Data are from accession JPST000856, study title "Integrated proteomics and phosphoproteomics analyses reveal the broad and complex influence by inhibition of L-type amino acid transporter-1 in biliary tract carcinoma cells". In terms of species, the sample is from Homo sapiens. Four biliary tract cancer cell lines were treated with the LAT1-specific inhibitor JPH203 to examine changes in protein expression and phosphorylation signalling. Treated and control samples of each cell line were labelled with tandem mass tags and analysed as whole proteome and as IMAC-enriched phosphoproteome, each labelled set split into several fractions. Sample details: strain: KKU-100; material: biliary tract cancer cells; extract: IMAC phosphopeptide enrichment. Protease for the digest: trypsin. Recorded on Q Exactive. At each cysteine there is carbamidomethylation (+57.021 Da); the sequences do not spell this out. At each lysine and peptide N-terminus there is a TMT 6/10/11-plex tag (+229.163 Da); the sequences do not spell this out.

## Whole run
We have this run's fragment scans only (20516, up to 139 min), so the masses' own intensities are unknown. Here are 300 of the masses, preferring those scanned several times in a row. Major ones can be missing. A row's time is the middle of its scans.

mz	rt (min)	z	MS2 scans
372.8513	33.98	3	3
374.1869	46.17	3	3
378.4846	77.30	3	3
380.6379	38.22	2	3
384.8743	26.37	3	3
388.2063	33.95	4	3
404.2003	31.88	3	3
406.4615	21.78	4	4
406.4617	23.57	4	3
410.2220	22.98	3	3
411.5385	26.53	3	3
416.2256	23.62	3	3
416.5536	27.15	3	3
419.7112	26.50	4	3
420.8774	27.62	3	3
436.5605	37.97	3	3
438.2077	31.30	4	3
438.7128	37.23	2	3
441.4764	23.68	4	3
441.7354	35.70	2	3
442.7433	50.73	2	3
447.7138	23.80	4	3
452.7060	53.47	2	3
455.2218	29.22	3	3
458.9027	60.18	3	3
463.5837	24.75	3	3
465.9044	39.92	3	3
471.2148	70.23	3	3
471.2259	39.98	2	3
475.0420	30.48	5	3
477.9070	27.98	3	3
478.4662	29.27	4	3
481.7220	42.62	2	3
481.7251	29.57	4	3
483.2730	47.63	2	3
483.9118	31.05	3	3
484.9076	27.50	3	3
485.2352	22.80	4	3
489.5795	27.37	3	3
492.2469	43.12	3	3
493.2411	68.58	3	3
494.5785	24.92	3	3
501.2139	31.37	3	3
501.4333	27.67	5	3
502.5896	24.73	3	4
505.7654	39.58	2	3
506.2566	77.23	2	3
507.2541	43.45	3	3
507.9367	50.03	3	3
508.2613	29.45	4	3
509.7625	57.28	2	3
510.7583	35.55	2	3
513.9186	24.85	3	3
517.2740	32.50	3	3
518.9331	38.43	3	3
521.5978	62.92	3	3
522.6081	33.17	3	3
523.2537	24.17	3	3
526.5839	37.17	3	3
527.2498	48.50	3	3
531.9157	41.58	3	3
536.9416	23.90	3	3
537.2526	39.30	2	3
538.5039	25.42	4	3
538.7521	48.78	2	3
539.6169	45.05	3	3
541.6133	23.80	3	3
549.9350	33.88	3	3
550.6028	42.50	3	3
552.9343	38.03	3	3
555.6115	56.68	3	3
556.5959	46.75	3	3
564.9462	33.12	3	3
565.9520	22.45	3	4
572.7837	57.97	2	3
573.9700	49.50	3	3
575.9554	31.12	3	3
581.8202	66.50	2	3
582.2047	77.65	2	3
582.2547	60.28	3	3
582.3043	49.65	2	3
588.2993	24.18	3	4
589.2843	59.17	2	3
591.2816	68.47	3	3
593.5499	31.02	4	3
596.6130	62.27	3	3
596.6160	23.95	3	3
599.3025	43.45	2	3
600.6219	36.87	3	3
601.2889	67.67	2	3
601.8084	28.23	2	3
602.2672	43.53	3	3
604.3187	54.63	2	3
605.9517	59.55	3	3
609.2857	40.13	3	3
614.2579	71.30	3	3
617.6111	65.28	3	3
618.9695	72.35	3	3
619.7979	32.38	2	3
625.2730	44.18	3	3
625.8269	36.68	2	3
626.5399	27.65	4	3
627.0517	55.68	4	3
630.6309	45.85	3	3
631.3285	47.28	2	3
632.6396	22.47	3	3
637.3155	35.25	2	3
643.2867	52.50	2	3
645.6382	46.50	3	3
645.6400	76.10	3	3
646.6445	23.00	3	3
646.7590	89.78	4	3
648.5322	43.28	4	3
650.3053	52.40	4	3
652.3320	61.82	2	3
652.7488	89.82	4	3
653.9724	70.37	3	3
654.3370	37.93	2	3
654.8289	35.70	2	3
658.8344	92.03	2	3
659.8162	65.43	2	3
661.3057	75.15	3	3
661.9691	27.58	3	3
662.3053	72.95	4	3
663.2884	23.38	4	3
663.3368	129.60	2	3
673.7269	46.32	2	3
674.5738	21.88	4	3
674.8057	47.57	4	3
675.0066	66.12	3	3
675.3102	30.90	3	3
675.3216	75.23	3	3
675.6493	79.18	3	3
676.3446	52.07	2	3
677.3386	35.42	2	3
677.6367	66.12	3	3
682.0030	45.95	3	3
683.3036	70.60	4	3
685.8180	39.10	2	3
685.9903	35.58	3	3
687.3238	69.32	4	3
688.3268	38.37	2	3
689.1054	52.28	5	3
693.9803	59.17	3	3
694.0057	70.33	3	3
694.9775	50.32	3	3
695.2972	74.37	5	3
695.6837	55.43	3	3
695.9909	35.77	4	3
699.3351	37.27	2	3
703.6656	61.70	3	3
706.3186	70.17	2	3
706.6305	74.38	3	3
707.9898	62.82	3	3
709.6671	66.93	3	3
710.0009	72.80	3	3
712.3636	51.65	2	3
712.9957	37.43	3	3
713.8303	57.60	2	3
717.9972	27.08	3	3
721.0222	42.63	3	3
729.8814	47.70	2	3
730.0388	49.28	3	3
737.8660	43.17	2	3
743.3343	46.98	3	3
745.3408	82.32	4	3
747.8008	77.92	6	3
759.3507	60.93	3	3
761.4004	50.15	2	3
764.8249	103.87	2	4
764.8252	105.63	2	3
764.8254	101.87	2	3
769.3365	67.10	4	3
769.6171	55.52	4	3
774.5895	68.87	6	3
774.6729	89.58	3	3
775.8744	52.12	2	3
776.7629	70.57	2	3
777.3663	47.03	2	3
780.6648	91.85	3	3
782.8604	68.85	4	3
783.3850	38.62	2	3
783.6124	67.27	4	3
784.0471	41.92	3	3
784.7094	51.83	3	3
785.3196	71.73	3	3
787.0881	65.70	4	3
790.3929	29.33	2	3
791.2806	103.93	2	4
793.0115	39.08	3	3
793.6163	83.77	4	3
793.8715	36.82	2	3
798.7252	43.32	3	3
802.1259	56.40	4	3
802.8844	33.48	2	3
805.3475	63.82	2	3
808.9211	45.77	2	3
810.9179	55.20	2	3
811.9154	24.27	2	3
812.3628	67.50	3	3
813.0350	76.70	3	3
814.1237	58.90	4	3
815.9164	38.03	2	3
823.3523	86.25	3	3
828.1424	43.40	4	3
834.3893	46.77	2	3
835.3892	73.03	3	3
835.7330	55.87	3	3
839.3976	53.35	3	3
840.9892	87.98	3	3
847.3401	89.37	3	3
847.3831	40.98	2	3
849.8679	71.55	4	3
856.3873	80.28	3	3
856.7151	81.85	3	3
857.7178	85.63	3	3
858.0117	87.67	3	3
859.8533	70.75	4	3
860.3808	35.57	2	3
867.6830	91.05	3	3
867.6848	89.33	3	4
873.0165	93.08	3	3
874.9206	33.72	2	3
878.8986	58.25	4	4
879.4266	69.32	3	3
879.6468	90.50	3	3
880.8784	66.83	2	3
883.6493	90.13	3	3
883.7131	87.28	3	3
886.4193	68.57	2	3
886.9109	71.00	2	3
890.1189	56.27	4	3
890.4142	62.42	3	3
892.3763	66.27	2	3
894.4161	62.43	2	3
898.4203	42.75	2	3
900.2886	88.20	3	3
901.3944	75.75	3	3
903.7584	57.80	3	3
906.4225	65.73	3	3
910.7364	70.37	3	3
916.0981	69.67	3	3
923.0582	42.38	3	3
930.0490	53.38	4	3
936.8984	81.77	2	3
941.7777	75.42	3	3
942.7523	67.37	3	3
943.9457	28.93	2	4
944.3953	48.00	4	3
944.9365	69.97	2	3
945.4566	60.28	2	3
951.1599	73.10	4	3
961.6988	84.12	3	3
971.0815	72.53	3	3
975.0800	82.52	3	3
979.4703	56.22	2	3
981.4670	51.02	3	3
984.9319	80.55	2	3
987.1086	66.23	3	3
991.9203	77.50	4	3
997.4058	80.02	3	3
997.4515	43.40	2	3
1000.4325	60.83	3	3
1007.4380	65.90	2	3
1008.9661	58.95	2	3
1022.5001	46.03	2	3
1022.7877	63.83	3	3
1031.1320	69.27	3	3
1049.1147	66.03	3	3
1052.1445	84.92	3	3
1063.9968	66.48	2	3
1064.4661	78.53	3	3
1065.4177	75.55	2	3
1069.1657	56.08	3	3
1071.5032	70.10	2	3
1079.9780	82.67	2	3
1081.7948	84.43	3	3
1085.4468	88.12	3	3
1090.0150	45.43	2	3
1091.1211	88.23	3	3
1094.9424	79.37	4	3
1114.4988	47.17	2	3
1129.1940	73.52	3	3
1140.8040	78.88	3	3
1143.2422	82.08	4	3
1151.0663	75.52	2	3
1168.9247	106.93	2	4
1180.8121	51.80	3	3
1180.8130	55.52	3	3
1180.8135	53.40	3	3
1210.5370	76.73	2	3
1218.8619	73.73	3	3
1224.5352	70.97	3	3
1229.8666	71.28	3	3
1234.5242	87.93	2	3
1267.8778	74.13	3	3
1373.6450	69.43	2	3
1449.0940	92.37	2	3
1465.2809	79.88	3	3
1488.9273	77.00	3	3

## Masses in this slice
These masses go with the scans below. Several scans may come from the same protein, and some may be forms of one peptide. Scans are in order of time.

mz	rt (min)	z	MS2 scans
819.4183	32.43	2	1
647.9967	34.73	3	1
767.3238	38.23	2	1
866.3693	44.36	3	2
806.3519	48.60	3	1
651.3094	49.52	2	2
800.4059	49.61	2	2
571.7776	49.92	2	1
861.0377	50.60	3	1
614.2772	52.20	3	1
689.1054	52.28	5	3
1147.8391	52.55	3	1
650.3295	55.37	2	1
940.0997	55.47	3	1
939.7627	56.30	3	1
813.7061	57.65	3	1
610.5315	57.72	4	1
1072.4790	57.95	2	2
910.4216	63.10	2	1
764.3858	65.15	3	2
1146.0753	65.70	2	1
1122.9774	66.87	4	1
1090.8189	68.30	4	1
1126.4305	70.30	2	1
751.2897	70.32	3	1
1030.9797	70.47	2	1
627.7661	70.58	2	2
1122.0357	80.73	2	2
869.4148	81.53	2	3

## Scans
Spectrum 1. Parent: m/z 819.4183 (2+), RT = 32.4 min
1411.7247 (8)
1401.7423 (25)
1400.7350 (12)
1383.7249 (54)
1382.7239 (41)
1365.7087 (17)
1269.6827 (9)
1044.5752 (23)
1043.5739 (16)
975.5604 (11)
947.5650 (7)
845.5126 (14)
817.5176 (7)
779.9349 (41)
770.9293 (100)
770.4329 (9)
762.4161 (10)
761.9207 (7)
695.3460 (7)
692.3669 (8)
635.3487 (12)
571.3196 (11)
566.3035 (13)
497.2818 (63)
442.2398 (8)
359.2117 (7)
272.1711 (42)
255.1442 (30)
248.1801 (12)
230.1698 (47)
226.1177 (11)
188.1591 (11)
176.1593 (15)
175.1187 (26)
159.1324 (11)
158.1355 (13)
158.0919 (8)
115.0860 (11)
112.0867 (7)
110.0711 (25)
Explained peaks:
- 112.0867: immonium R-NH3
- 158.0919: y1-NH3
- 175.1187: y1
- 230.1698: cleaved tag
- 255.1442: y2-NH3
- 272.1711: y2
- 359.2117: b1
- 497.2818: y4
- 566.3035: y5-H3PO4
- 695.3460: y6-H3PO4
- 770.4329: prec-H3PO4++
- 817.5176: a3
- 845.5126: b3
- 1043.5739: b5-H3PO4
Best hit: EKEES[Phospho]PQPR
How sure: 0.99

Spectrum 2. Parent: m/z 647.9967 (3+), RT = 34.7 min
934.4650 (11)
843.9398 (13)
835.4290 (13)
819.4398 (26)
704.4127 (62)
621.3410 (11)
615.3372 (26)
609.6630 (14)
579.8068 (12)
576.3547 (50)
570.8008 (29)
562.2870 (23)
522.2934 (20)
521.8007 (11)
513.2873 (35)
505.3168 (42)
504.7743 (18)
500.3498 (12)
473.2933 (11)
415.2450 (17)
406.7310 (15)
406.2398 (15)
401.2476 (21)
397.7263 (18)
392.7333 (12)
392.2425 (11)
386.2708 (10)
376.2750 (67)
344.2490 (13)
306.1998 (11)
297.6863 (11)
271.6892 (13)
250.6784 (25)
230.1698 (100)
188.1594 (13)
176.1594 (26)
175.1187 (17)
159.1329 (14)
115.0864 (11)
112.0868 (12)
Explained peaks:
- 112.0868: immonium R-NH3
- 230.1698: cleaved tag
- 271.6892: b2++
- 306.1998: b3-H3PO4++
- 376.2750: y1
- 386.2708: b1
- 406.2398: b5-H3PO4++
- 505.3168: y2
- 513.2873: b7-H3PO4++
- 570.8008: b8-H3PO4++
- 576.3547: y3
- 615.3372: prec-H3PO4+++
- 704.4127: y5
- 819.4398: y6
- 934.4650: y7
Best hit: RRS[Phospho]AEVDDGAAEK
How sure: 0.99

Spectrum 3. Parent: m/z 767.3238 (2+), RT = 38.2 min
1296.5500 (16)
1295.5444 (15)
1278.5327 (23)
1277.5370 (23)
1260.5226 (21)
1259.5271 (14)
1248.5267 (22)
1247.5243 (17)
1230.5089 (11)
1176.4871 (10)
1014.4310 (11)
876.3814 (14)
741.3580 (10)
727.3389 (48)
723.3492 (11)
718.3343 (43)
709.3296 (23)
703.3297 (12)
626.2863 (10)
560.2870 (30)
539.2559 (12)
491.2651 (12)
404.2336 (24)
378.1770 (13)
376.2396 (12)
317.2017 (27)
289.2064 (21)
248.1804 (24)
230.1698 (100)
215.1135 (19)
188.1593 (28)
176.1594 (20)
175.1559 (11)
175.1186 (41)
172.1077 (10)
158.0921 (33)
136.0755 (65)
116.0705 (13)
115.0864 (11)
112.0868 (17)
Explained peaks:
- 112.0868: immonium R-NH3
- 136.0755: immonium Y
- 158.0921: y1-NH3
- 175.1186: y1
- 215.1135: y2-NH3
- 230.1698: cleaved tag
- 289.2064: a1
- 317.2017: b1
- 376.2396: a2
- 378.1770: y3-NH3
- 404.2336: b2
- 491.2651: b3
- 539.2559: y5
- 560.2870: b4-H3PO4
- 626.2863: y6
- 718.3343: prec-H3PO4++
- 723.3492: b5-H3PO4
- 876.3814: y8
Best hit: SSSS[Phospho]YSSSGYGR
How sure: 0.80
Other possibilities: SSSSYS[Phospho]SSGYGR 0.15
The peaks do not settle the modification site.

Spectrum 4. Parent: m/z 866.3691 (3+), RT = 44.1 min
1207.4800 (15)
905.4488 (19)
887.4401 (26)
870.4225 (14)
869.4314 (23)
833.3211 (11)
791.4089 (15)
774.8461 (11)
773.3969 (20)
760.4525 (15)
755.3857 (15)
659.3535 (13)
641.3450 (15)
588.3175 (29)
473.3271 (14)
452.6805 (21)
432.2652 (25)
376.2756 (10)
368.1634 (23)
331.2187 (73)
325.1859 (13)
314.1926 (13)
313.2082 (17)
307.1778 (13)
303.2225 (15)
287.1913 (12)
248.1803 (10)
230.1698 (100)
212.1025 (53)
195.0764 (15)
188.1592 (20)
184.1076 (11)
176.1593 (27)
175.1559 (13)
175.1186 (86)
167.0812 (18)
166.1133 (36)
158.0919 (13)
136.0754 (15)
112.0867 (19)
Explained peaks:
- 112.0867: immonium R-NH3
- 136.0754: immonium Y
- 158.0919: y1-NH3
- 166.1133: y2++
- 175.1186: y1
- 184.1076: internal NP-CO
- 212.1025: internal NP
- 230.1698: cleaved tag
- 303.2225: a1
- 313.2082: y2-H2O
- 314.1926: y2-NH3
- 325.1859: internal PNL
- 331.2187: b1
- 368.1634: y5++
- 432.2652: b2
- 588.3175: b4-H2O
- 659.3535: b5-H2O
- 773.3969: b6-H2O
- 791.4089: b6
- 833.3211: y6-NH3
- 887.4401: b7-H2O
- 905.4488: b7
Best hit: TTSSANNPNLM[Oxidation]Y[Phospho]QDECDRR
How sure: 0.35
Other possibilities: TTSS[Phospho]ANNPNLM[Oxidation]YQDECDRR 0.25; TTS[Phospho]SANNPNLM[Oxidation]YQDECDRR 0.20; T[Phospho]TSSANNPNLM[Oxidation]YQDECDRR 0.05
The peaks do not settle the modification site.

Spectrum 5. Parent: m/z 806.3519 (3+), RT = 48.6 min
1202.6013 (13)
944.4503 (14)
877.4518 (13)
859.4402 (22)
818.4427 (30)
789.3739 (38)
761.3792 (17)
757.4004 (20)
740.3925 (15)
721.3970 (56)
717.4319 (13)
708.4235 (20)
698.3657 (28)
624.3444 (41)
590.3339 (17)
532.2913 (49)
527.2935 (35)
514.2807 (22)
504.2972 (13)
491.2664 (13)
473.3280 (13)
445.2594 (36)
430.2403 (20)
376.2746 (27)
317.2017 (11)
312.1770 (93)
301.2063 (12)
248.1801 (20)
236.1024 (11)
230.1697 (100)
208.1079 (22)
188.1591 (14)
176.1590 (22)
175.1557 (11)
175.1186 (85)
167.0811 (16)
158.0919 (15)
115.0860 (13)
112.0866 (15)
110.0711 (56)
Explained peaks:
- 112.0866: immonium R-NH3
- 158.0919: y1-NH3
- 175.1186: y1
- 230.1697: cleaved tag
- 301.2063: b1
- 430.2403: y4
- 445.2594: b3
- 504.2972: a4
- 514.2807: b4-H2O
- 527.2935: y5
- 532.2913: b4
- 624.3444: y6
- 721.3970: y7
- 761.3792: a6
- 789.3739: b6
- 877.4518: y9-H3PO4
Best hit: AGSSPCLGS[Phospho]SSAASS[Phospho]PPPPASR
How sure: 0.35
Other possibilities: AGSSPCLGSS[Phospho]SAASS[Phospho]PPPPASR 0.20; AGSSPCLGSSS[Phospho]AASS[Phospho]PPPPASR 0.15; AGSSPCLGS[Phospho]SSAAS[Phospho]SPPPPASR 0.10; other 0.20
The peaks do not settle the modification site.

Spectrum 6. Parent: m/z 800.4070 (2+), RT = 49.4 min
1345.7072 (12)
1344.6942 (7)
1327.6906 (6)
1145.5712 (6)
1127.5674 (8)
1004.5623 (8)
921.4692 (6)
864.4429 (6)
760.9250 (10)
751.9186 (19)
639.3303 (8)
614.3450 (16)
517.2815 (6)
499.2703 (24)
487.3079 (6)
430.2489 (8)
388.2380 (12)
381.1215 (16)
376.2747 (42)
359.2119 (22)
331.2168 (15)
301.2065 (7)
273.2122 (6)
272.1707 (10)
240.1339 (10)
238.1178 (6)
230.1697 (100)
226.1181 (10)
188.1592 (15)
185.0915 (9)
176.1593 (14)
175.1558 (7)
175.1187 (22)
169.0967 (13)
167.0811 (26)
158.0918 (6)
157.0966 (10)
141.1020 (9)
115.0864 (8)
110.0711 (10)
Explained peaks:
- 230.1697: cleaved tag
- 331.2168: a1
- 359.2119: b1
- 376.2747: y1
- 430.2489: b2
- 499.2703: b3-H2O
- 517.2815: b3
Best hit: EASPS[Phospho]TLNDK
How sure: 0.45
Other possibilities: EASPST[Phospho]LNDK 0.35; EAS[Phospho]PSTLNDK 0.15
The peaks do not settle the modification site.

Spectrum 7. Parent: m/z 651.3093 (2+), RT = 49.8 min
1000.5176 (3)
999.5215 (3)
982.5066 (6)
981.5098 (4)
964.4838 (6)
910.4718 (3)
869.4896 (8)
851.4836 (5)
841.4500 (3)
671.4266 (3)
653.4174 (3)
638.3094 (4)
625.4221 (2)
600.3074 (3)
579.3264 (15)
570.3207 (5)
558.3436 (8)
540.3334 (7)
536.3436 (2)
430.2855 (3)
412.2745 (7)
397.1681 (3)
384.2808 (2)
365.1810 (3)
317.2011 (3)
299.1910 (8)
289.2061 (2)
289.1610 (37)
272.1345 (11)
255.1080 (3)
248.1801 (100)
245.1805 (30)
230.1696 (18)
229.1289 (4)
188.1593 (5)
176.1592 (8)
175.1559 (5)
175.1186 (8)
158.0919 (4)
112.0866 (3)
Explained peaks:
- 112.0866: immonium R-NH3
- 158.0919: y1-NH3
- 175.1186: y1
- 230.1696: cleaved tag
- 272.1345: y2-NH3
- 289.1610: y2
- 397.1681: b1
- 412.2745: b2-H3PO4
- 540.3334: b3-H3PO4
- 600.3074: y5-CH4SO
- 638.3094: b3
- 653.4174: b4-H3PO4
- 841.4500: y7-CH4SO
Best hit: S[Phospho]LQLM[Oxidation]DNR
How sure: 0.99

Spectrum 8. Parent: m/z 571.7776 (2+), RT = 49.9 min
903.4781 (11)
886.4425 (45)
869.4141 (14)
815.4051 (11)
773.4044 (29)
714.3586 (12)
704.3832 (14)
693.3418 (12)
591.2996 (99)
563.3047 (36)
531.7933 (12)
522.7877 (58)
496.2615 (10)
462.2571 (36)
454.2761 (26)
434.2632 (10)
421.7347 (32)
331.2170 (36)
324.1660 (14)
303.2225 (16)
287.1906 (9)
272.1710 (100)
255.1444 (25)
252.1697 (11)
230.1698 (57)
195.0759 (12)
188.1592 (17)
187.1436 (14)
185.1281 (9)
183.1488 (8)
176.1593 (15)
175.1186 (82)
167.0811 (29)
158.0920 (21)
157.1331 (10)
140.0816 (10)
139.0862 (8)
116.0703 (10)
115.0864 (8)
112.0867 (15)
Explained peaks:
- 112.0867: immonium R-NH3
- 158.0920: y1-NH3
- 175.1186: y1
- 230.1698: cleaved tag
- 255.1444: y2-NH3
- 272.1710: y2
- 303.2225: a1
- 331.2170: b1
- 434.2632: a2
- 454.2761: y4-H3PO4
- 462.2571: b2
- 522.7877: prec-H3PO4++
- 563.3047: a3
- 591.2996: b3
- 704.3832: b4
- 714.3586: y6-H3PO4
- 773.4044: b5-H3PO4
Best hit: TMELS[Phospho]PR
How sure: 0.99

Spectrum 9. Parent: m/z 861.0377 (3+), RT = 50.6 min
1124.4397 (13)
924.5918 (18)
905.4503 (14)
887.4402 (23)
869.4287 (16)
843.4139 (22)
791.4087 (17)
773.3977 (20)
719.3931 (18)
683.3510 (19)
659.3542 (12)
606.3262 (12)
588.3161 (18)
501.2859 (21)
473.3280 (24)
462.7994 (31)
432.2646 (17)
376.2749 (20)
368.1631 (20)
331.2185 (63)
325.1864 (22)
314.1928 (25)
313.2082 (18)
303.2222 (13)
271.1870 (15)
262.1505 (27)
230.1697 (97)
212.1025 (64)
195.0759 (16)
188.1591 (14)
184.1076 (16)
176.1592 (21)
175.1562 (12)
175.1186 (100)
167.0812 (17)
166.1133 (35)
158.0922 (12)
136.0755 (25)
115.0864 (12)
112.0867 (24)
Explained peaks:
- 112.0867: immonium R-NH3
- 136.0755: immonium Y
- 158.0922: y1-NH3
- 166.1133: y2++
- 175.1186: y1
- 184.1076: internal NP-CO
- 212.1025: internal NP
- 230.1697: cleaved tag
- 303.2222: a1
- 313.2082: y2-H2O
- 314.1928: y2-NH3
- 325.1864: internal PNL
- 331.2185: b1
- 368.1631: y5++
- 432.2646: b2
- 501.2859: b3-H2O
- 588.3161: b4-H2O
- 606.3262: b4
- 659.3542: b5-H2O
- 773.3977: b6-H2O
- 791.4087: b6
- 887.4402: b7-H2O
- 905.4503: b7
Best hit: TTSSANNPNLMY[Phospho]QDECDRR
How sure: 0.75
Other possibilities: TTS[Phospho]SANNPNLMYQDECDRR 0.05; TTSS[Phospho]ANNPNLMYQDECDRR 0.05
The peaks do not settle the modification site.

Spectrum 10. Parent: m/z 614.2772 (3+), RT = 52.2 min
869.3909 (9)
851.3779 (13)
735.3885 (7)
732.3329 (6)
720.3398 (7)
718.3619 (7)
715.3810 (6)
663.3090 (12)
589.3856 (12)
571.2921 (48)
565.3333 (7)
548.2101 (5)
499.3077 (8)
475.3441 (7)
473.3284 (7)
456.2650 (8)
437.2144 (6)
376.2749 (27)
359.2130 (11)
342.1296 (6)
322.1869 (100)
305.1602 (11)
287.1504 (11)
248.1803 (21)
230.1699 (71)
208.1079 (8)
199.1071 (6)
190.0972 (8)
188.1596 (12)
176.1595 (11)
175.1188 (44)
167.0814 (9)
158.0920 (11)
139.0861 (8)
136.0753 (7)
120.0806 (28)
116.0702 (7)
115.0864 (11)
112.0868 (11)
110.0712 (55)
Explained peaks:
- 110.0712: immonium H
- 112.0868: immonium R-NH3
- 120.0806: immonium F
- 158.0920: y1-NH3
- 175.1188: y1
- 230.1699: cleaved tag
- 305.1602: y2-NH3
- 322.1869: y2
- 342.1296: internal PED
- 437.2144: y3
- 456.2650: b2
- 571.2921: b3
- 663.3090: y5
- 718.3619: b4
- 732.3329: y6-H3PO4
- 869.3909: y7-H3PO4
Best hit: PEDFRHS[Phospho]PEDFR
How sure: 0.99

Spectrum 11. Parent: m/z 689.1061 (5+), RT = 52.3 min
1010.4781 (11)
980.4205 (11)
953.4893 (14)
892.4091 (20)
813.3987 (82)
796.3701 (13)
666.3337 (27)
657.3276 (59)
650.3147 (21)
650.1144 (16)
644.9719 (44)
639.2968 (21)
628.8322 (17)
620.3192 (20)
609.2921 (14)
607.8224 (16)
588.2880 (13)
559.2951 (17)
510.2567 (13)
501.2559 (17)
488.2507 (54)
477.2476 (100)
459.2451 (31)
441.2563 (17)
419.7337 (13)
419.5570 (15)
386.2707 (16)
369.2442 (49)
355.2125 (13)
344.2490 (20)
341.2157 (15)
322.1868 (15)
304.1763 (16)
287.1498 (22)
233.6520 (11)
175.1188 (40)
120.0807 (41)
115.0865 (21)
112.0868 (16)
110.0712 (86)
Explained peaks:
- 110.0712: immonium H
- 112.0868: immonium R-NH3
- 120.0807: immonium F
- 175.1188: y1
- 233.6520: b2-NH3++
- 304.1763: y2-H2O
- 322.1868: y2
- 355.2125: b4++
- 386.2707: b1
- 419.5570: b8+++
- 419.7337: b5++
- 459.2451: y3
- 477.2476: b6++
- 588.2880: y4
- 620.3192: b8-NH3++
- 628.8322: b8++
- 657.3276: y10-H3PO4++
- 796.3701: y6-NH3
- 813.3987: y6
- 892.4091: y14-H3PO4++
- 953.4893: b6
- 1010.4781: y8-H3PO4
Best hit: RPPEEDFRHS[Phospho]PEEDFRQS[Phospho]PQEHFR
How sure: 0.99

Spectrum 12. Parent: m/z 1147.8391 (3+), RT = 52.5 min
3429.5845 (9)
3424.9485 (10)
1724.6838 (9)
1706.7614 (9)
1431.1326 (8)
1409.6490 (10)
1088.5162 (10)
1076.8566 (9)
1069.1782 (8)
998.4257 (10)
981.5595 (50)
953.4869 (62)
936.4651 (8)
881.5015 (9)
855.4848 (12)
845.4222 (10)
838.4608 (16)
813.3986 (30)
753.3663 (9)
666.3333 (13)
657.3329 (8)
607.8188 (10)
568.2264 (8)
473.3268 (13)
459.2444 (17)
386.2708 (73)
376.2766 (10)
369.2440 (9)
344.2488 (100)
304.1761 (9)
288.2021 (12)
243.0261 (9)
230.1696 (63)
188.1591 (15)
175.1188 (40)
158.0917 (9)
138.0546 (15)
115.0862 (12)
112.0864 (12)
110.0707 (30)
The same neutral mass as scan 11, in a different charge state and at about the same time. Recurring here: scan 11's b1, b6, y1, y3 and y6.
Explained peaks:
- 110.0707: immonium H
- 112.0864: immonium R-NH3
- 158.0917: y1-NH3
- 175.1188: y1
- 230.1696: cleaved tag
- 304.1761: y2-H2O
- 386.2708: b1
- 459.2444: y3
- 568.2264: internal PPEED
- 657.3329: y10-H3PO4++
- 813.3986: y6
- 838.4608: b5
- 936.4651: b6-NH3
- 953.4869: b6
Best hit: RPPEEDFRHS[Phospho]PEEDFRQS[Phospho]PQEHFR
How sure: 0.90

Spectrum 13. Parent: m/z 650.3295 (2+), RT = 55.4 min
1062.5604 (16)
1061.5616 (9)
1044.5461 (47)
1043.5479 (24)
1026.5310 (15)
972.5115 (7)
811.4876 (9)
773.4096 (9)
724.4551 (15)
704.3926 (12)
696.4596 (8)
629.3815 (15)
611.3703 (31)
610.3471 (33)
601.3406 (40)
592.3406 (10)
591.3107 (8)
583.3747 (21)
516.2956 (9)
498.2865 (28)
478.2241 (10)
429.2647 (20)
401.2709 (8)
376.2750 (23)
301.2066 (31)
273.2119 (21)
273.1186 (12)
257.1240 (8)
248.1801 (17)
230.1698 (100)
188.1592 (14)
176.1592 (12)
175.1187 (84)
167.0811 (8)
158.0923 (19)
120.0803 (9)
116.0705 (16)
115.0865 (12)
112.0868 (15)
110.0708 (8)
Explained peaks:
- 112.0868: immonium R-NH3
- 158.0923: y1-NH3
- 175.1187: y1
- 230.1698: cleaved tag
- 273.1186: y2-NH3
- 273.2119: a1
- 301.2066: b1
- 401.2709: a2
- 429.2647: b2
- 478.2241: y4
- 498.2865: b3-H3PO4
- 591.3107: y5
- 601.3406: prec-H3PO4++
- 611.3703: b4-H3PO4
- 704.3926: y6
- 724.4551: b5-H3PO4
- 773.4096: y7-H3PO4
- 811.4876: b6-H3PO4
Best hit: AQS[Phospho]LLSTDR
How sure: 0.99

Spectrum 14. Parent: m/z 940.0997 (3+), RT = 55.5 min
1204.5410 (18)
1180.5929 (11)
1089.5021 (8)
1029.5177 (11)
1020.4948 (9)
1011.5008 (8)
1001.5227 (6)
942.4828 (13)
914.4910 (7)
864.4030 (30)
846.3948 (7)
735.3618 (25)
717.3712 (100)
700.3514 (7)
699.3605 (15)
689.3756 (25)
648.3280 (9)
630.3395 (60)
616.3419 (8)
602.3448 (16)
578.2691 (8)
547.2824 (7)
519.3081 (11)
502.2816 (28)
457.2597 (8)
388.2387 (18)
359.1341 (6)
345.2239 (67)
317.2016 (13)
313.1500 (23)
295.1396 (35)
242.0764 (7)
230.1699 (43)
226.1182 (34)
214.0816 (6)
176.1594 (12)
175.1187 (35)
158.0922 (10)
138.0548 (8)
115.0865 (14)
Explained peaks:
- 158.0922: y1-NH3
- 175.1187: y1
- 226.1182: internal PQ
- 230.1699: cleaved tag
- 295.1396: internal QSP-H2O
- 313.1500: internal QSP
- 317.2016: b1
- 345.2239: y3
- 388.2387: b2
- 502.2816: b3
- 547.2824: y5
- 602.3448: a4
- 630.3395: b4
- 648.3280: y6
- 689.3756: a5
- 699.3605: b5-H2O
- 700.3514: b5-NH3
- 717.3712: b5
- 735.3618: y7
- 846.3948: y8-H2O
- 864.4030: y8
- 914.4910: a7
- 942.4828: b7
- 1001.5227: a8
- 1011.5008: b8-H2O
- 1020.4948: y10
- 1029.5177: b8
- 1204.5410: y12-H3PO4
Best hit: SANQSPQSVGSSGVDS[Phospho]GVESTSDGLR with an M+1 precursor
How sure: 0.90

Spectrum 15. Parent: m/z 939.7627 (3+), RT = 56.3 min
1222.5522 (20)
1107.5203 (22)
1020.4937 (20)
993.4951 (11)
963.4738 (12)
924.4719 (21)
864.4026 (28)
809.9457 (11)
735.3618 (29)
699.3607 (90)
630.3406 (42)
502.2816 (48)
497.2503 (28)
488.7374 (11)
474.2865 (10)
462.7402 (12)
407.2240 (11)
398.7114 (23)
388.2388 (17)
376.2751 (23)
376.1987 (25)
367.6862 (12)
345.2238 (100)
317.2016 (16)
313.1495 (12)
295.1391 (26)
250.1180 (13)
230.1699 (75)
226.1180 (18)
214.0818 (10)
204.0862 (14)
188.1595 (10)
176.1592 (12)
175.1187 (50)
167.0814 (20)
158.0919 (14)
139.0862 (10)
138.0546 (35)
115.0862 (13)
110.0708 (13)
Explained peaks:
- 158.0919: y1-NH3
- 175.1187: y1
- 226.1180: internal PQ
- 230.1699: cleaved tag
- 295.1391: internal PQS-H2O
- 313.1495: internal PQS
- 317.2016: b1
- 345.2238: y3
- 388.2388: b2
- 474.2865: a3
- 502.2816: b3
- 630.3406: b4
- 699.3607: b5-H3PO4
- 735.3618: y7
- 864.4026: y8
- 924.4719: b7-H3PO4
- 963.4738: y9
- 1020.4937: y10
- 1107.5203: y11
- 1222.5522: y12
Best hit: SANQS[Phospho]PQSVGSSGVDSGVESTSDGLR
How sure: 0.99

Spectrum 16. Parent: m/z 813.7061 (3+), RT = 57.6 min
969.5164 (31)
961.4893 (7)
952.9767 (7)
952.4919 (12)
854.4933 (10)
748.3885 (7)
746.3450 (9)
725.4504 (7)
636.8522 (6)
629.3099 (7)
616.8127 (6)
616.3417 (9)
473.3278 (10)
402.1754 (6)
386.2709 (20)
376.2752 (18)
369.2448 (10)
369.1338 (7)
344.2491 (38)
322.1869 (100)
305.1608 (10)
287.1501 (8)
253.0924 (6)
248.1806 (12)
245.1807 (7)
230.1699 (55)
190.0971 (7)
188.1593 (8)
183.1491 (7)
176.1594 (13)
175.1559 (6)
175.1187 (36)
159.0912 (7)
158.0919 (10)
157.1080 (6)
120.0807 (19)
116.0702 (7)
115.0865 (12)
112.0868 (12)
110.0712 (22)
Explained peaks:
- 112.0868: immonium R-NH3
- 120.0807: immonium F
- 157.1080: y1-H2O
- 158.0919: y1-NH3
- 175.1187: y1
- 230.1699: cleaved tag
- 305.1608: y2-NH3
- 322.1869: y2
- 386.2709: b1
- 636.8522: b8++
- 725.4504: b4
- 746.3450: y6-H3PO4
- 854.4933: b5
- 952.4919: b6-NH3
- 969.5164: b6
Best hit: RPLEEDFRRS[Phospho]PT[Phospho]EDFR
How sure: 0.99

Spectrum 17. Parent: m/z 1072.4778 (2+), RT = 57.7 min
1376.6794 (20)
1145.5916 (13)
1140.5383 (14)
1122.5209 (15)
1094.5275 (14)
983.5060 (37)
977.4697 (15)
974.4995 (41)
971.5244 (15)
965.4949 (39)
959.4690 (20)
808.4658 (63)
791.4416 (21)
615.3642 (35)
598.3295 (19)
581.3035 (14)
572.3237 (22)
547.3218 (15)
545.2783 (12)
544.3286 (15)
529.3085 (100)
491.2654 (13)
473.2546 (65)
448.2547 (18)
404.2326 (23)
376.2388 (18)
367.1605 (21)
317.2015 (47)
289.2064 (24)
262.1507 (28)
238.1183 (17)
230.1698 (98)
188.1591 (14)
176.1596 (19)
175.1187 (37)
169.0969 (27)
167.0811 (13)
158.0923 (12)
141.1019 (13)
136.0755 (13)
Explained peaks:
- 136.0755: immonium Y
- 141.1019: internal PA-CO
- 158.0923: y1-NH3
- 169.0969: internal PA
- 175.1187: y1
- 230.1698: cleaved tag
- 262.1507: y2
- 289.2064: a1
- 317.2015: b1
- 376.2388: a2
- 404.2326: b2
- 473.2546: b3-H3PO4
- 529.3085: y5
- 572.3237: b4-H3PO4
- 598.3295: y6-H3PO4
- 808.4658: y8-H3PO4
- 971.5244: y9-H3PO4
- 977.4697: b9-H3PO4
- 1140.5383: b10-H3PO4
- 1145.5916: y11-H3PO4
- 1376.6794: y14-H3PO4
Best hit: SSS[Phospho]VGSSSSYPIS[Phospho]PAVSR
How sure: 0.70
Other possibilities: SSSVGS[Phospho]SSSYPIS[Phospho]PAVSR 0.15; SSSVGSS[Phospho]SSYPIS[Phospho]PAVSR 0.10
The peaks do not settle the modification site.

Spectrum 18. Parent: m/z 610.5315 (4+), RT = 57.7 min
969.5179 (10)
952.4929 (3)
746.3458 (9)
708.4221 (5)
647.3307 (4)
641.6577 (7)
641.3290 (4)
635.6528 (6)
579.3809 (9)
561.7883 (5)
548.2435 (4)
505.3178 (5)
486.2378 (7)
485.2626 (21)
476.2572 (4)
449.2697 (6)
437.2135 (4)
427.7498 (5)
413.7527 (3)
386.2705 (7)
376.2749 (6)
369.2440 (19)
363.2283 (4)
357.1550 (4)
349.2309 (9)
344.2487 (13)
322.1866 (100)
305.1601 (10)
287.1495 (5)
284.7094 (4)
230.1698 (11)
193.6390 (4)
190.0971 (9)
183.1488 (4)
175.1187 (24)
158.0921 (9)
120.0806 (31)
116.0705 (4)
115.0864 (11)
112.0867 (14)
The same neutral mass as scan 16, at another charge and at about the same time. Shared peaks include that scan's b1, b6, y1 and y2.
Explained peaks:
- 112.0867: immonium R-NH3
- 120.0806: immonium F
- 158.0921: y1-NH3
- 175.1187: y1
- 193.6390: b1++
- 230.1698: cleaved tag
- 305.1601: y2-NH3
- 322.1866: y2
- 363.2283: b4++
- 386.2705: b1
- 427.7498: b5++
- 437.2135: y3
- 476.2572: b6-H2O++
- 485.2626: b6++
- 548.2435: y4-H2O
- 579.3809: b3-NH3
- 708.4221: b4-NH3
- 746.3458: y6-H3PO4
- 952.4929: b6-NH3
- 969.5179: b6
Best hit: RPLEEDFRRS[Phospho]PT[Phospho]EDFR
How sure: 0.99

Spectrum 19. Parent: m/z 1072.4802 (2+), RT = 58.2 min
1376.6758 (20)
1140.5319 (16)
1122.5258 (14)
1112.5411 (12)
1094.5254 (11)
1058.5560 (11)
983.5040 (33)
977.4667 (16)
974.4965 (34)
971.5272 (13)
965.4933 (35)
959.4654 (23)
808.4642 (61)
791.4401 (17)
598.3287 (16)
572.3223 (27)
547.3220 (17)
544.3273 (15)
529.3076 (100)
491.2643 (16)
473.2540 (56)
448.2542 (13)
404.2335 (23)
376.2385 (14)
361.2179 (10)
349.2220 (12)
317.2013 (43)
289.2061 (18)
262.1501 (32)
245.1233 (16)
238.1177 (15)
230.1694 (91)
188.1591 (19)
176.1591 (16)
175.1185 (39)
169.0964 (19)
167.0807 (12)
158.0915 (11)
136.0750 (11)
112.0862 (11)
Explained peaks:
- 112.0862: immonium R-NH3
- 136.0750: immonium Y
- 158.0915: y1-NH3
- 169.0964: internal PA
- 175.1185: y1
- 230.1694: cleaved tag
- 245.1233: y2-NH3
- 262.1501: y2
- 289.2061: a1
- 317.2013: b1
- 361.2179: y3
- 376.2385: a2
- 404.2335: b2
- 473.2540: b3-H3PO4
- 529.3076: y5
- 572.3223: b4-H3PO4
- 598.3287: y6-H3PO4
- 808.4642: y8-H3PO4
- 971.5272: y9-H3PO4
- 977.4667: b9-H3PO4
- 1058.5560: y10-H3PO4
- 1140.5319: b10-H3PO4
- 1376.6758: y14-H3PO4
Best hit: SSS[Phospho]VGSSSSYPIS[Phospho]PAVSR
How sure: 0.70
Other possibilities: SSSVGS[Phospho]SSSYPIS[Phospho]PAVSR 0.20; SSSVGSS[Phospho]SSYPIS[Phospho]PAVSR 0.05
The peaks do not settle the modification site.

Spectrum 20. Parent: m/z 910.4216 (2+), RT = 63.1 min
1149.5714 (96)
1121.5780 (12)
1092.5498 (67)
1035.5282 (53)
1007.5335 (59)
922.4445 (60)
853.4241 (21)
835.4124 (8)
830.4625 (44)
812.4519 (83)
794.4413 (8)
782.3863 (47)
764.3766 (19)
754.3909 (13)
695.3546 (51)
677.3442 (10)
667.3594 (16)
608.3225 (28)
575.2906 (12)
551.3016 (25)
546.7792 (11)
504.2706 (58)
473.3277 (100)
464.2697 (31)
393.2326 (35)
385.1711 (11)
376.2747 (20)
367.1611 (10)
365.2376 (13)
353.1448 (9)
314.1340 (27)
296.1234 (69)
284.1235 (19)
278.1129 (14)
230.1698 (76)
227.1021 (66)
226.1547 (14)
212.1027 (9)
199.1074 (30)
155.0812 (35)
Explained peaks:
- 155.0812: internal GP
- 199.1074: internal PE-CO
- 212.1027: internal GGP
- 227.1021: internal PE
- 230.1698: cleaved tag
- 284.1235: internal GPE
- 296.1234: internal PES-H2O
- 314.1340: internal PES
- 365.2376: a1
- 385.1711: internal PESA
- 393.2326: b1
- 464.2697: b2
- 551.3016: b3
- 608.3225: b4
- 667.3594: a5
- 677.3442: b5-H2O
- 695.3546: b5
- 754.3909: a6
- 764.3766: b6-H2O
- 782.3863: b6
- 835.4124: b7-H2O
- 853.4241: b7
- 922.4445: b8-H3PO4
- 1035.5282: b9-H3PO4
- 1092.5498: b10-H3PO4
- 1149.5714: b11-H3PO4
Best hit: YASGSSAS[Phospho]LGGPESAVA
How sure: 0.99

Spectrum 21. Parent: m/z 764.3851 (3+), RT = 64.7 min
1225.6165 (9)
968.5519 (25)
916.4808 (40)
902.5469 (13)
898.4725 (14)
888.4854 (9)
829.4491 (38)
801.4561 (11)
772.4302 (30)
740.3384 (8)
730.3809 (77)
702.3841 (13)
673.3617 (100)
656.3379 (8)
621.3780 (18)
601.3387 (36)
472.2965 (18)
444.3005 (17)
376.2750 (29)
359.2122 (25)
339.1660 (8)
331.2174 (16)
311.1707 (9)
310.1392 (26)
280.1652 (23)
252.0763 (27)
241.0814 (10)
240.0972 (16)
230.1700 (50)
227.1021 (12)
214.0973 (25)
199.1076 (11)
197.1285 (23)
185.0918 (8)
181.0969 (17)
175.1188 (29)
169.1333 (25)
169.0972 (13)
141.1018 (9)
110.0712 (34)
Explained peaks:
- 141.1018: internal PA-CO
- 169.0972: internal PA
- 169.1333: internal PV-CO
- 175.1188: y1
- 185.0918: internal SP
- 197.1285: internal PV
- 199.1076: internal PE-CO
- 227.1021: internal PE
- 230.1700: cleaved tag
- 331.2174: a1
- 359.2122: b1
- 444.3005: a2
- 472.2965: b2
- 601.3387: b3
- 656.3379: y6-NH3
- 673.3617: y6
- 702.3841: a4
- 730.3809: b4
- 772.4302: y7
- 801.4561: a5
- 829.4491: b5
- 888.4854: a6
- 898.4725: b6-H2O
- 916.4808: b6
- 968.5519: y9
- 1225.6165: b9-H3PO4
Best hit: ELEEVSPET[Phospho]PVVPATTQR
How sure: 0.98

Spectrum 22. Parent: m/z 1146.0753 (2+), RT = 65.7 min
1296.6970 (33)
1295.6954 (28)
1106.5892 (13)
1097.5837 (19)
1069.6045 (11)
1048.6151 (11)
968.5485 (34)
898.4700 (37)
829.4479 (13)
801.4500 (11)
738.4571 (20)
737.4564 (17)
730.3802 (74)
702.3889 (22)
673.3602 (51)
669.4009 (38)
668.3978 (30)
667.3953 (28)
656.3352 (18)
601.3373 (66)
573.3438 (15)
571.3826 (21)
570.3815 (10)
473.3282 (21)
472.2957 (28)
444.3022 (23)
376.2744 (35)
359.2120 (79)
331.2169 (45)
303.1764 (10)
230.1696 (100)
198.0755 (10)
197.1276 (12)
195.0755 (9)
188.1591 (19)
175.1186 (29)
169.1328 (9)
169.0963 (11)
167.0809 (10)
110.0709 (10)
Same neutral mass as scan 21, at another charge. A modification may sit on another residue here, which would move the fragments between the two sites. Shared peaks include that scan's b1, b2, b3, b4, b5, y1, y6 and y9.
Explained peaks:
- 169.0963: internal PA
- 169.1328: internal PV-CO
- 175.1186: y1
- 197.1276: internal PV
- 230.1696: cleaved tag
- 303.1764: y2
- 331.2169: a1
- 359.2120: b1
- 444.3022: a2
- 472.2957: b2
- 573.3438: a3
- 601.3373: b3
- 656.3352: y6-NH3
- 673.3602: y6
- 702.3889: a4
- 730.3802: b4
- 801.4500: a5
- 829.4479: b5
- 898.4700: b6-H3PO4
- 968.5485: y9
- 1069.6045: y10
- 1295.6954: y12
- 1296.6970: y12 M+1
Best hit: ELEEVS[Phospho]PETPVVPATTQR
How sure: 0.99

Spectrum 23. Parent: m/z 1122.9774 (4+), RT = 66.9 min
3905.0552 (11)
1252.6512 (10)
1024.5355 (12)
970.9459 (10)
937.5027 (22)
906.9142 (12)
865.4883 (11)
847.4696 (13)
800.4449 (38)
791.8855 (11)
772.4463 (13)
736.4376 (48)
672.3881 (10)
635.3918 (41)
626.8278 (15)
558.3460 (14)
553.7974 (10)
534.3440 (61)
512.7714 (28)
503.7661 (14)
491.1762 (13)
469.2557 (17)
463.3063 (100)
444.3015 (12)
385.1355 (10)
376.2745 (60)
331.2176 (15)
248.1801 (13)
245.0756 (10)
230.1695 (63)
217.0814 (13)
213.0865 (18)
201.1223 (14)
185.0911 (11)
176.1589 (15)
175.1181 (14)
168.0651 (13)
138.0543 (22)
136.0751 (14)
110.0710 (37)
Explained peaks:
- 110.0710: immonium H
- 136.0751: immonium Y
- 185.0911: internal PD-CO
- 213.0865: internal PD
- 217.0814: internal ES
- 230.1695: cleaved tag
- 245.0756: internal DE
- 331.2176: b1
- 376.2745: y1
- 444.3015: b2
- 463.3063: y2
- 469.2557: b6++
- 503.7661: b7-H2O++
- 512.7714: b7++
- 534.3440: y3
- 553.7974: b8-NH3++
- 558.3460: b3
- 626.8278: b9++
- 635.3918: y4
- 672.3881: b4
- 736.4376: y5
- 772.4463: a5
- 791.8855: b12++
- 800.4449: b5
- 847.4696: y6-H2O
- 865.4883: y6
- 906.9142: b14++
- 937.5027: b6
- 970.9459: b15++
- 1024.5355: b7
- 1252.6512: b9
Best hit: TINNQHSVESQDN[Deamidated]DQPDY[Phospho]DS[Phospho]VASDEDTDLETTASK with an M+1 precursor
How sure: 0.70
Other possibilities: other 0.30

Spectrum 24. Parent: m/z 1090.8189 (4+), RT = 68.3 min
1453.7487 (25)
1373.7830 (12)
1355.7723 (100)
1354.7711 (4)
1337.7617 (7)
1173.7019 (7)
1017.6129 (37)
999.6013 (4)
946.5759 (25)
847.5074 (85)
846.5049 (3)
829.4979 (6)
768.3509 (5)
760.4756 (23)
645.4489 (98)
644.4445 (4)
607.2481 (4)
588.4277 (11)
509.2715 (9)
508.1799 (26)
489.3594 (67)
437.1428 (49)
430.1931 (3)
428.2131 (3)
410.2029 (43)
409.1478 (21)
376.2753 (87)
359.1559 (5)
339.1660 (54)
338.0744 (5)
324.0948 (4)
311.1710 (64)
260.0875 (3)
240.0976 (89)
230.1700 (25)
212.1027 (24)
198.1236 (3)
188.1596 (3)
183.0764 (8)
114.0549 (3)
Explained peaks: no assignments
Best hit: unknown

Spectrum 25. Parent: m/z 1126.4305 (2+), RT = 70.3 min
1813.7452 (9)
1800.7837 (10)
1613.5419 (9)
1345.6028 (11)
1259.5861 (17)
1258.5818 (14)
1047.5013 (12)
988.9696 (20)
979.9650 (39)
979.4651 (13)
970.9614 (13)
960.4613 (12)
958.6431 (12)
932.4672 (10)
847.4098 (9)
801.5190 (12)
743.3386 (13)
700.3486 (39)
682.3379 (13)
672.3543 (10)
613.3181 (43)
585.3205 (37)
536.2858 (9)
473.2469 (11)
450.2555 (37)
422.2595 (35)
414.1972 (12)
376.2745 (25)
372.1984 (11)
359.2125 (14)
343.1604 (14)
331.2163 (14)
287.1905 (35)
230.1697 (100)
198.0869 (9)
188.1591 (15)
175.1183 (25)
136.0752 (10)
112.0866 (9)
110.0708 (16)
Explained peaks:
- 112.0866: immonium R-NH3
- 136.0752: immonium Y
- 175.1183: y1
- 230.1697: cleaved tag
- 287.1905: b1
- 372.1984: y4-H3PO4
- 422.2595: a2
- 450.2555: b2
- 473.2469: y5-H3PO4
- 585.3205: a3
- 613.3181: b3
- 672.3543: a4
- 682.3379: b4-H2O
- 700.3486: b4
- 932.4672: a6
- 960.4613: b6
- 1047.5013: b7
Best hit: GYYSPYSVS[Phospho]GSGS[Phospho]TAGS[Phospho]R
How sure: 0.30
Other possibilities: GYYSPYSVS[Phospho]GS[Phospho]GSTAGS[Phospho]R 0.25; GYYSPYSVSGS[Phospho]GS[Phospho]TAGS[Phospho]R 0.15; other 0.30
The peaks do not settle the modification site.

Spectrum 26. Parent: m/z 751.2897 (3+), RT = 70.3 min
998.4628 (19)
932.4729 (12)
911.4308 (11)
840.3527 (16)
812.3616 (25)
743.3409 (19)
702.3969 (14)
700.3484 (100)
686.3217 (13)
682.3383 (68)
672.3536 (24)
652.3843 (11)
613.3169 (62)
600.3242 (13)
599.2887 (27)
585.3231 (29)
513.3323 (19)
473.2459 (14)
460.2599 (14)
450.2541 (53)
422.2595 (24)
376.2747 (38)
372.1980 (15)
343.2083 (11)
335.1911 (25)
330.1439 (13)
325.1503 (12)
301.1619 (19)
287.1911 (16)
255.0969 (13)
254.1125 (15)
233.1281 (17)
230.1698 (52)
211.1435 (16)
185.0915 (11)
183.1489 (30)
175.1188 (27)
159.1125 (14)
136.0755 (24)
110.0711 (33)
Explained peaks:
- 136.0755: immonium Y
- 175.1188: y1
- 185.0915: internal SP
- 230.1698: cleaved tag
- 287.1911: b1
- 301.1619: y3-H3PO4
- 372.1980: y4-H3PO4
- 422.2595: a2
- 450.2541: b2
- 473.2459: y5-H3PO4
- 585.3231: a3
- 613.3169: b3
- 672.3536: a4
- 682.3383: b4-H2O
- 700.3484: b4
Best hit: GYYSPYS[Phospho]VS[Phospho]GSGSTAGS[Phospho]R
How sure: 0.15
Other possibilities: GYYSPYS[Phospho]VSGS[Phospho]GSTAGS[Phospho]R 0.10; GYYSPYSVS[Phospho]GS[Phospho]GSTAGS[Phospho]R 0.10; GYYSPYS[Phospho]VSGSGS[Phospho]TAGS[Phospho]R 0.05; other 0.60
The peaks do not settle the modification site.

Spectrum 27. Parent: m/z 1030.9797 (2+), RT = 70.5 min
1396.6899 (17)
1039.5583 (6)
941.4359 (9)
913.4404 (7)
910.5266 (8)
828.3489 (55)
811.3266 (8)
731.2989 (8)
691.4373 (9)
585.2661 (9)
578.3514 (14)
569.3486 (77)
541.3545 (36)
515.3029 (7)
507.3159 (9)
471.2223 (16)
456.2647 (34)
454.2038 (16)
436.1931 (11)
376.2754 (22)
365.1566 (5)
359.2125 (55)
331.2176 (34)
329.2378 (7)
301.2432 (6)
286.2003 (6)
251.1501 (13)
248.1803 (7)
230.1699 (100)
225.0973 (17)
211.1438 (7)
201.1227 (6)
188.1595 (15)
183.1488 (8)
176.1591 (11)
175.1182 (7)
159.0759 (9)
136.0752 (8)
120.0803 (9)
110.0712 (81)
Explained peaks:
- 110.0712: immonium H
- 120.0803: immonium F
- 159.0759: y2-H3PO4
- 183.1488: internal PL-CO
- 211.1438: internal PL
- 225.0973: internal HS
- 230.1699: cleaved tag
- 251.1501: internal IH
- 331.2176: a1
- 359.2125: b1
- 454.2038: y5-H3PO4
- 456.2647: b2
- 471.2223: internal PPFE
- 541.3545: a3
- 569.3486: b3
- 585.2661: internal PPFEN
- 731.2989: internal PFENQD
- 910.5266: b6
- 1039.5583: b7
- 1396.6899: b10
Best hit: EPLPPFENQDIHSAS[Phospho]A
How sure: 0.75
Other possibilities: EPLPPFENQDIHS[Phospho]ASA 0.20
The peaks do not settle the modification site.

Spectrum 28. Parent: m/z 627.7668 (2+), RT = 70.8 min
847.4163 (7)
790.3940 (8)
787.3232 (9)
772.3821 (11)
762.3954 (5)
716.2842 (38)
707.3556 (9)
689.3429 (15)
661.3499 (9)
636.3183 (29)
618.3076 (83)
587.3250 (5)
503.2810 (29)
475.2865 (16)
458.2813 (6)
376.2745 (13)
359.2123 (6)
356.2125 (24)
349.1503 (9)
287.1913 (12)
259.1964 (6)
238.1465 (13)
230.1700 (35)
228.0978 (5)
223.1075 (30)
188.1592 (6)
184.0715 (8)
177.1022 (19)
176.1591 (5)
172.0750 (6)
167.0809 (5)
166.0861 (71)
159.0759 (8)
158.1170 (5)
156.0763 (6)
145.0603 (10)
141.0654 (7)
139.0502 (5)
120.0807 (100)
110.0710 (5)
Explained peaks:
- 120.0807: immonium F
- 141.0654: internal TG-H2O
- 145.0603: internal GS
- 159.0759: internal TG
- 166.0861: y1
- 223.1075: y2
- 230.1700: cleaved tag
- 259.1964: a1
- 287.1913: b1
- 349.1503: y4-H2O
- 356.2125: b2-H3PO4
- 503.2810: b3-H3PO4
- 618.3076: b4-H3PO4
- 689.3429: b5-H3PO4
- 716.2842: b4
- 787.3232: b5
- 790.3940: b6-H3PO4
- 847.4163: b7-H3PO4
Best hit: GS[Phospho]FDATGSGF
How sure: 0.99

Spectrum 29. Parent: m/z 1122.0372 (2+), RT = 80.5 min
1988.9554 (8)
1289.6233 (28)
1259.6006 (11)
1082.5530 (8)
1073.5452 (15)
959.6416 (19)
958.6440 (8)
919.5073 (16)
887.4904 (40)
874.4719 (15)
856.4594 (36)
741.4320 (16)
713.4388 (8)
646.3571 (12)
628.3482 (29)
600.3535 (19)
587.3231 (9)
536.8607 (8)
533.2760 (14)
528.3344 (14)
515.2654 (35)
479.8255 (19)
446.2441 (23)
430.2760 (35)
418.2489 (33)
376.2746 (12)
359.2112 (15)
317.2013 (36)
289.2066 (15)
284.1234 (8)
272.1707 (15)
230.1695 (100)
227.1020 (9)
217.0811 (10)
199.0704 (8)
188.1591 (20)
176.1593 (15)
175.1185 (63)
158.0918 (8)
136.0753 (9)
Explained peaks:
- 158.0918: y1-NH3
- 175.1185: y1
- 199.0704: internal SE-H2O
- 217.0811: internal SE
- 230.1695: cleaved tag
- 289.2066: a1
- 317.2013: b1
- 418.2489: a2
- 430.2760: y4
- 446.2441: b2
- 515.2654: b3-H3PO4
- 628.3482: b4-H3PO4
- 741.4320: b5-H3PO4
- 856.4594: b6-H3PO4
- 887.4904: y8
- 1289.6233: y12
Best hit: SES[Phospho]LIDASEDSQLEAAIR
How sure: 0.80
Other possibilities: SESLIDAS[Phospho]EDSQLEAAIR 0.20
The peaks do not settle the modification site.

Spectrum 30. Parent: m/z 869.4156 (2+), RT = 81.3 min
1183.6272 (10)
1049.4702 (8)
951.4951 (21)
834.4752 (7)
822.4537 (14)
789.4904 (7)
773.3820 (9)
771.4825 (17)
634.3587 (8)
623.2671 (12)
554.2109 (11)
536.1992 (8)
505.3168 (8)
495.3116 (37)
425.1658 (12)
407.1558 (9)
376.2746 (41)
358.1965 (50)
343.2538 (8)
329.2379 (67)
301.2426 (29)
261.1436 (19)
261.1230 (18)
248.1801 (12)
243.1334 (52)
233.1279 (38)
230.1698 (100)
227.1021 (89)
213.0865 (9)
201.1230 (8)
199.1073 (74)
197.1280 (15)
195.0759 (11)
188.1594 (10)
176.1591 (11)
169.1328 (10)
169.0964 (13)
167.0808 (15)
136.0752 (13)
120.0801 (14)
Explained peaks:
- 136.0752: immonium Y
- 230.1698: cleaved tag
- 243.1334: y2-H2O
- 261.1436: y2
- 301.2426: a1
- 329.2379: b1
- 358.1965: y3
- 495.3116: b3-H3PO4
- 773.3820: b5-H2O
- 822.4537: b6-H3PO4
- 951.4951: b7-H3PO4
- 1049.4702: b7
Best hit: VPS[Phospho]PTEEPYAPEL
How sure: 0.98

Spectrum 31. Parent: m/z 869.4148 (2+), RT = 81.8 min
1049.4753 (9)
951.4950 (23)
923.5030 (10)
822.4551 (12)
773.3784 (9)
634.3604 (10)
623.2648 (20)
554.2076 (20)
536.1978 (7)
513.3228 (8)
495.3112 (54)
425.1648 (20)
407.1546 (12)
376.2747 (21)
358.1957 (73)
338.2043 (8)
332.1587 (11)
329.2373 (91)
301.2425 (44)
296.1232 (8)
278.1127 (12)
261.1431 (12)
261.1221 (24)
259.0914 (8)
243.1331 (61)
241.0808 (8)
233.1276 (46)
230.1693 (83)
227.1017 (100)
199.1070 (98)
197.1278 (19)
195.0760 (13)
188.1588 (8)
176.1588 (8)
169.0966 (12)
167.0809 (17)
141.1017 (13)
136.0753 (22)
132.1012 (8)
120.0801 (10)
Same precursor as scan 30. Recurring here: scan 30's b1, b7, y2 and y3.
Explained peaks:
- 132.1012: y1
- 136.0753: immonium Y
- 230.1693: cleaved tag
- 243.1331: y2-H2O
- 261.1431: y2
- 301.2425: a1
- 329.2373: b1
- 332.1587: internal PYA
- 358.1957: y3
- 495.3112: b3-H3PO4
- 773.3784: b5-H2O
- 822.4551: b6-H3PO4
- 951.4950: b7-H3PO4
- 1049.4753: b7
Best hit: VPS[Phospho]PTEEPYAPEL
How sure: 0.80
Other possibilities: VPSPT[Phospho]EEPYAPEL 0.20
The peaks do not settle the modification site.

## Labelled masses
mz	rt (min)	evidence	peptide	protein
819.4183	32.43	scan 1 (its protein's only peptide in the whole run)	EKEES[Phospho]PQPR	CUSTOS (rests on one peptide)
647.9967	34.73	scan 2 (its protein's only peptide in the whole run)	RRS[Phospho]AEVDDGAAEK	HEATR5A (rests on one peptide)
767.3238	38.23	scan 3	SSSS[Phospho]YSSSGYGR (site uncertain)	PLEC
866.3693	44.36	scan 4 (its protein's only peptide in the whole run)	TTSSANNPNLM[Oxidation]Y[Phospho]QDECDRR (site uncertain)	DDX17 (rests on one peptide)
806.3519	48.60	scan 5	AGSSPCLGS[Phospho]SSAASS[Phospho]PPPPASR (only a guess)	SRCAP, if the peptide is right
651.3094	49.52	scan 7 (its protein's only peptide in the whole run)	S[Phospho]LQLM[Oxidation]DNR	DOCK5 (rests on one peptide)
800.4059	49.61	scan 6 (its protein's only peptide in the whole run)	EASPS[Phospho]TLNDK (site uncertain)	ATXN1 (rests on one peptide)
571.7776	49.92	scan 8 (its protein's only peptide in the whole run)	TMELS[Phospho]PR	ZFHX3 (rests on one peptide)
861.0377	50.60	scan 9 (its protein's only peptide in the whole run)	TTSSANNPNLMY[Phospho]QDECDRR (site uncertain)	DDX17 (rests on one peptide)
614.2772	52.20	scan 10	PEDFRHS[Phospho]PEDFR	RBM12B
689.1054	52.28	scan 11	RPPEEDFRHS[Phospho]PEEDFRQS[Phospho]PQEHFR	RBM12B
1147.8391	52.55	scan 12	RPPEEDFRHS[Phospho]PEEDFRQS[Phospho]PQEHFR	RBM12B
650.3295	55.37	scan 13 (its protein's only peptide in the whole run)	AQS[Phospho]LLSTDR	PSMD11 (rests on one peptide)
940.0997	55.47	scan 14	SANQSPQSVGSSGVDS[Phospho]GVESTSDGLR with an M+1 precursor	LPIN1
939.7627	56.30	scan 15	SANQS[Phospho]PQSVGSSGVDSGVESTSDGLR	LPIN1
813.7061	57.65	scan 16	RPLEEDFRRS[Phospho]PT[Phospho]EDFR	RBM12B
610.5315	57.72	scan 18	RPLEEDFRRS[Phospho]PT[Phospho]EDFR	RBM12B
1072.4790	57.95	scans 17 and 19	SSS[Phospho]VGSSSSYPIS[Phospho]PAVSR (site uncertain)	PLEC
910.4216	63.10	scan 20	YASGSSAS[Phospho]LGGPESAVA	PLEC
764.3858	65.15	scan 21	ELEEVSPET[Phospho]PVVPATTQR	PLEC
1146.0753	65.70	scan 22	ELEEVS[Phospho]PETPVVPATTQR	PLEC
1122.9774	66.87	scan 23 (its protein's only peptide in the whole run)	TINNQHSVESQDN[Deamidated]DQPDY[Phospho]DS[Phospho]VASDEDTDLETTASK with an M+1 precursor (uncertain)	GIT2, if the peptide is right (rests on one peptide)
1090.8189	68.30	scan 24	unknown	-
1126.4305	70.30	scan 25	GYYSPYSVS[Phospho]GSGS[Phospho]TAGS[Phospho]R (only a guess)	PLEC, if the peptide is right
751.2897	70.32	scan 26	GYYSPYS[Phospho]VS[Phospho]GSGSTAGS[Phospho]R (only a guess)	PLEC, if the peptide is right
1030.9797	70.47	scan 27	EPLPPFENQDIHSAS[Phospho]A (site uncertain)	LPIN1
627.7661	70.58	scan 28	GS[Phospho]FDATGSGF	PLEC
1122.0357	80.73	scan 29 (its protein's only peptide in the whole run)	SES[Phospho]LIDASEDSQLEAAIR (site uncertain)	UBXN7 (rests on one peptide)
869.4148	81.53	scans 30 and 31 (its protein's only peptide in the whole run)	VPS[Phospho]PTEEPYAPEL	MFSD5 (rests on one peptide)

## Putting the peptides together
- Scans 3, 17, 19, 20, 21, 22 and 28: 5 peptides of Plectin (PLEC, Q15149). These scans cover residues 144-161, 4384-4401, 4641-4650, 4655-4666 and 4668-4684 of its 4684 residues. Scans 25 and 26 may belong here too.
- Scans 10, 11, 12, 16 and 18: 3 peptides of RNA-binding protein 12B (RBM12B, Q8IXT5). These scans cover residues 569-580, 629-644 and 701-724 of its 1001 residues.
- Scans 14, 15 and 27: 2 peptides of Phosphatidate phosphatase LPIN1 (LPIN1, Q14693). These scans cover residues 434-459 and 875-890 of its 890 residues.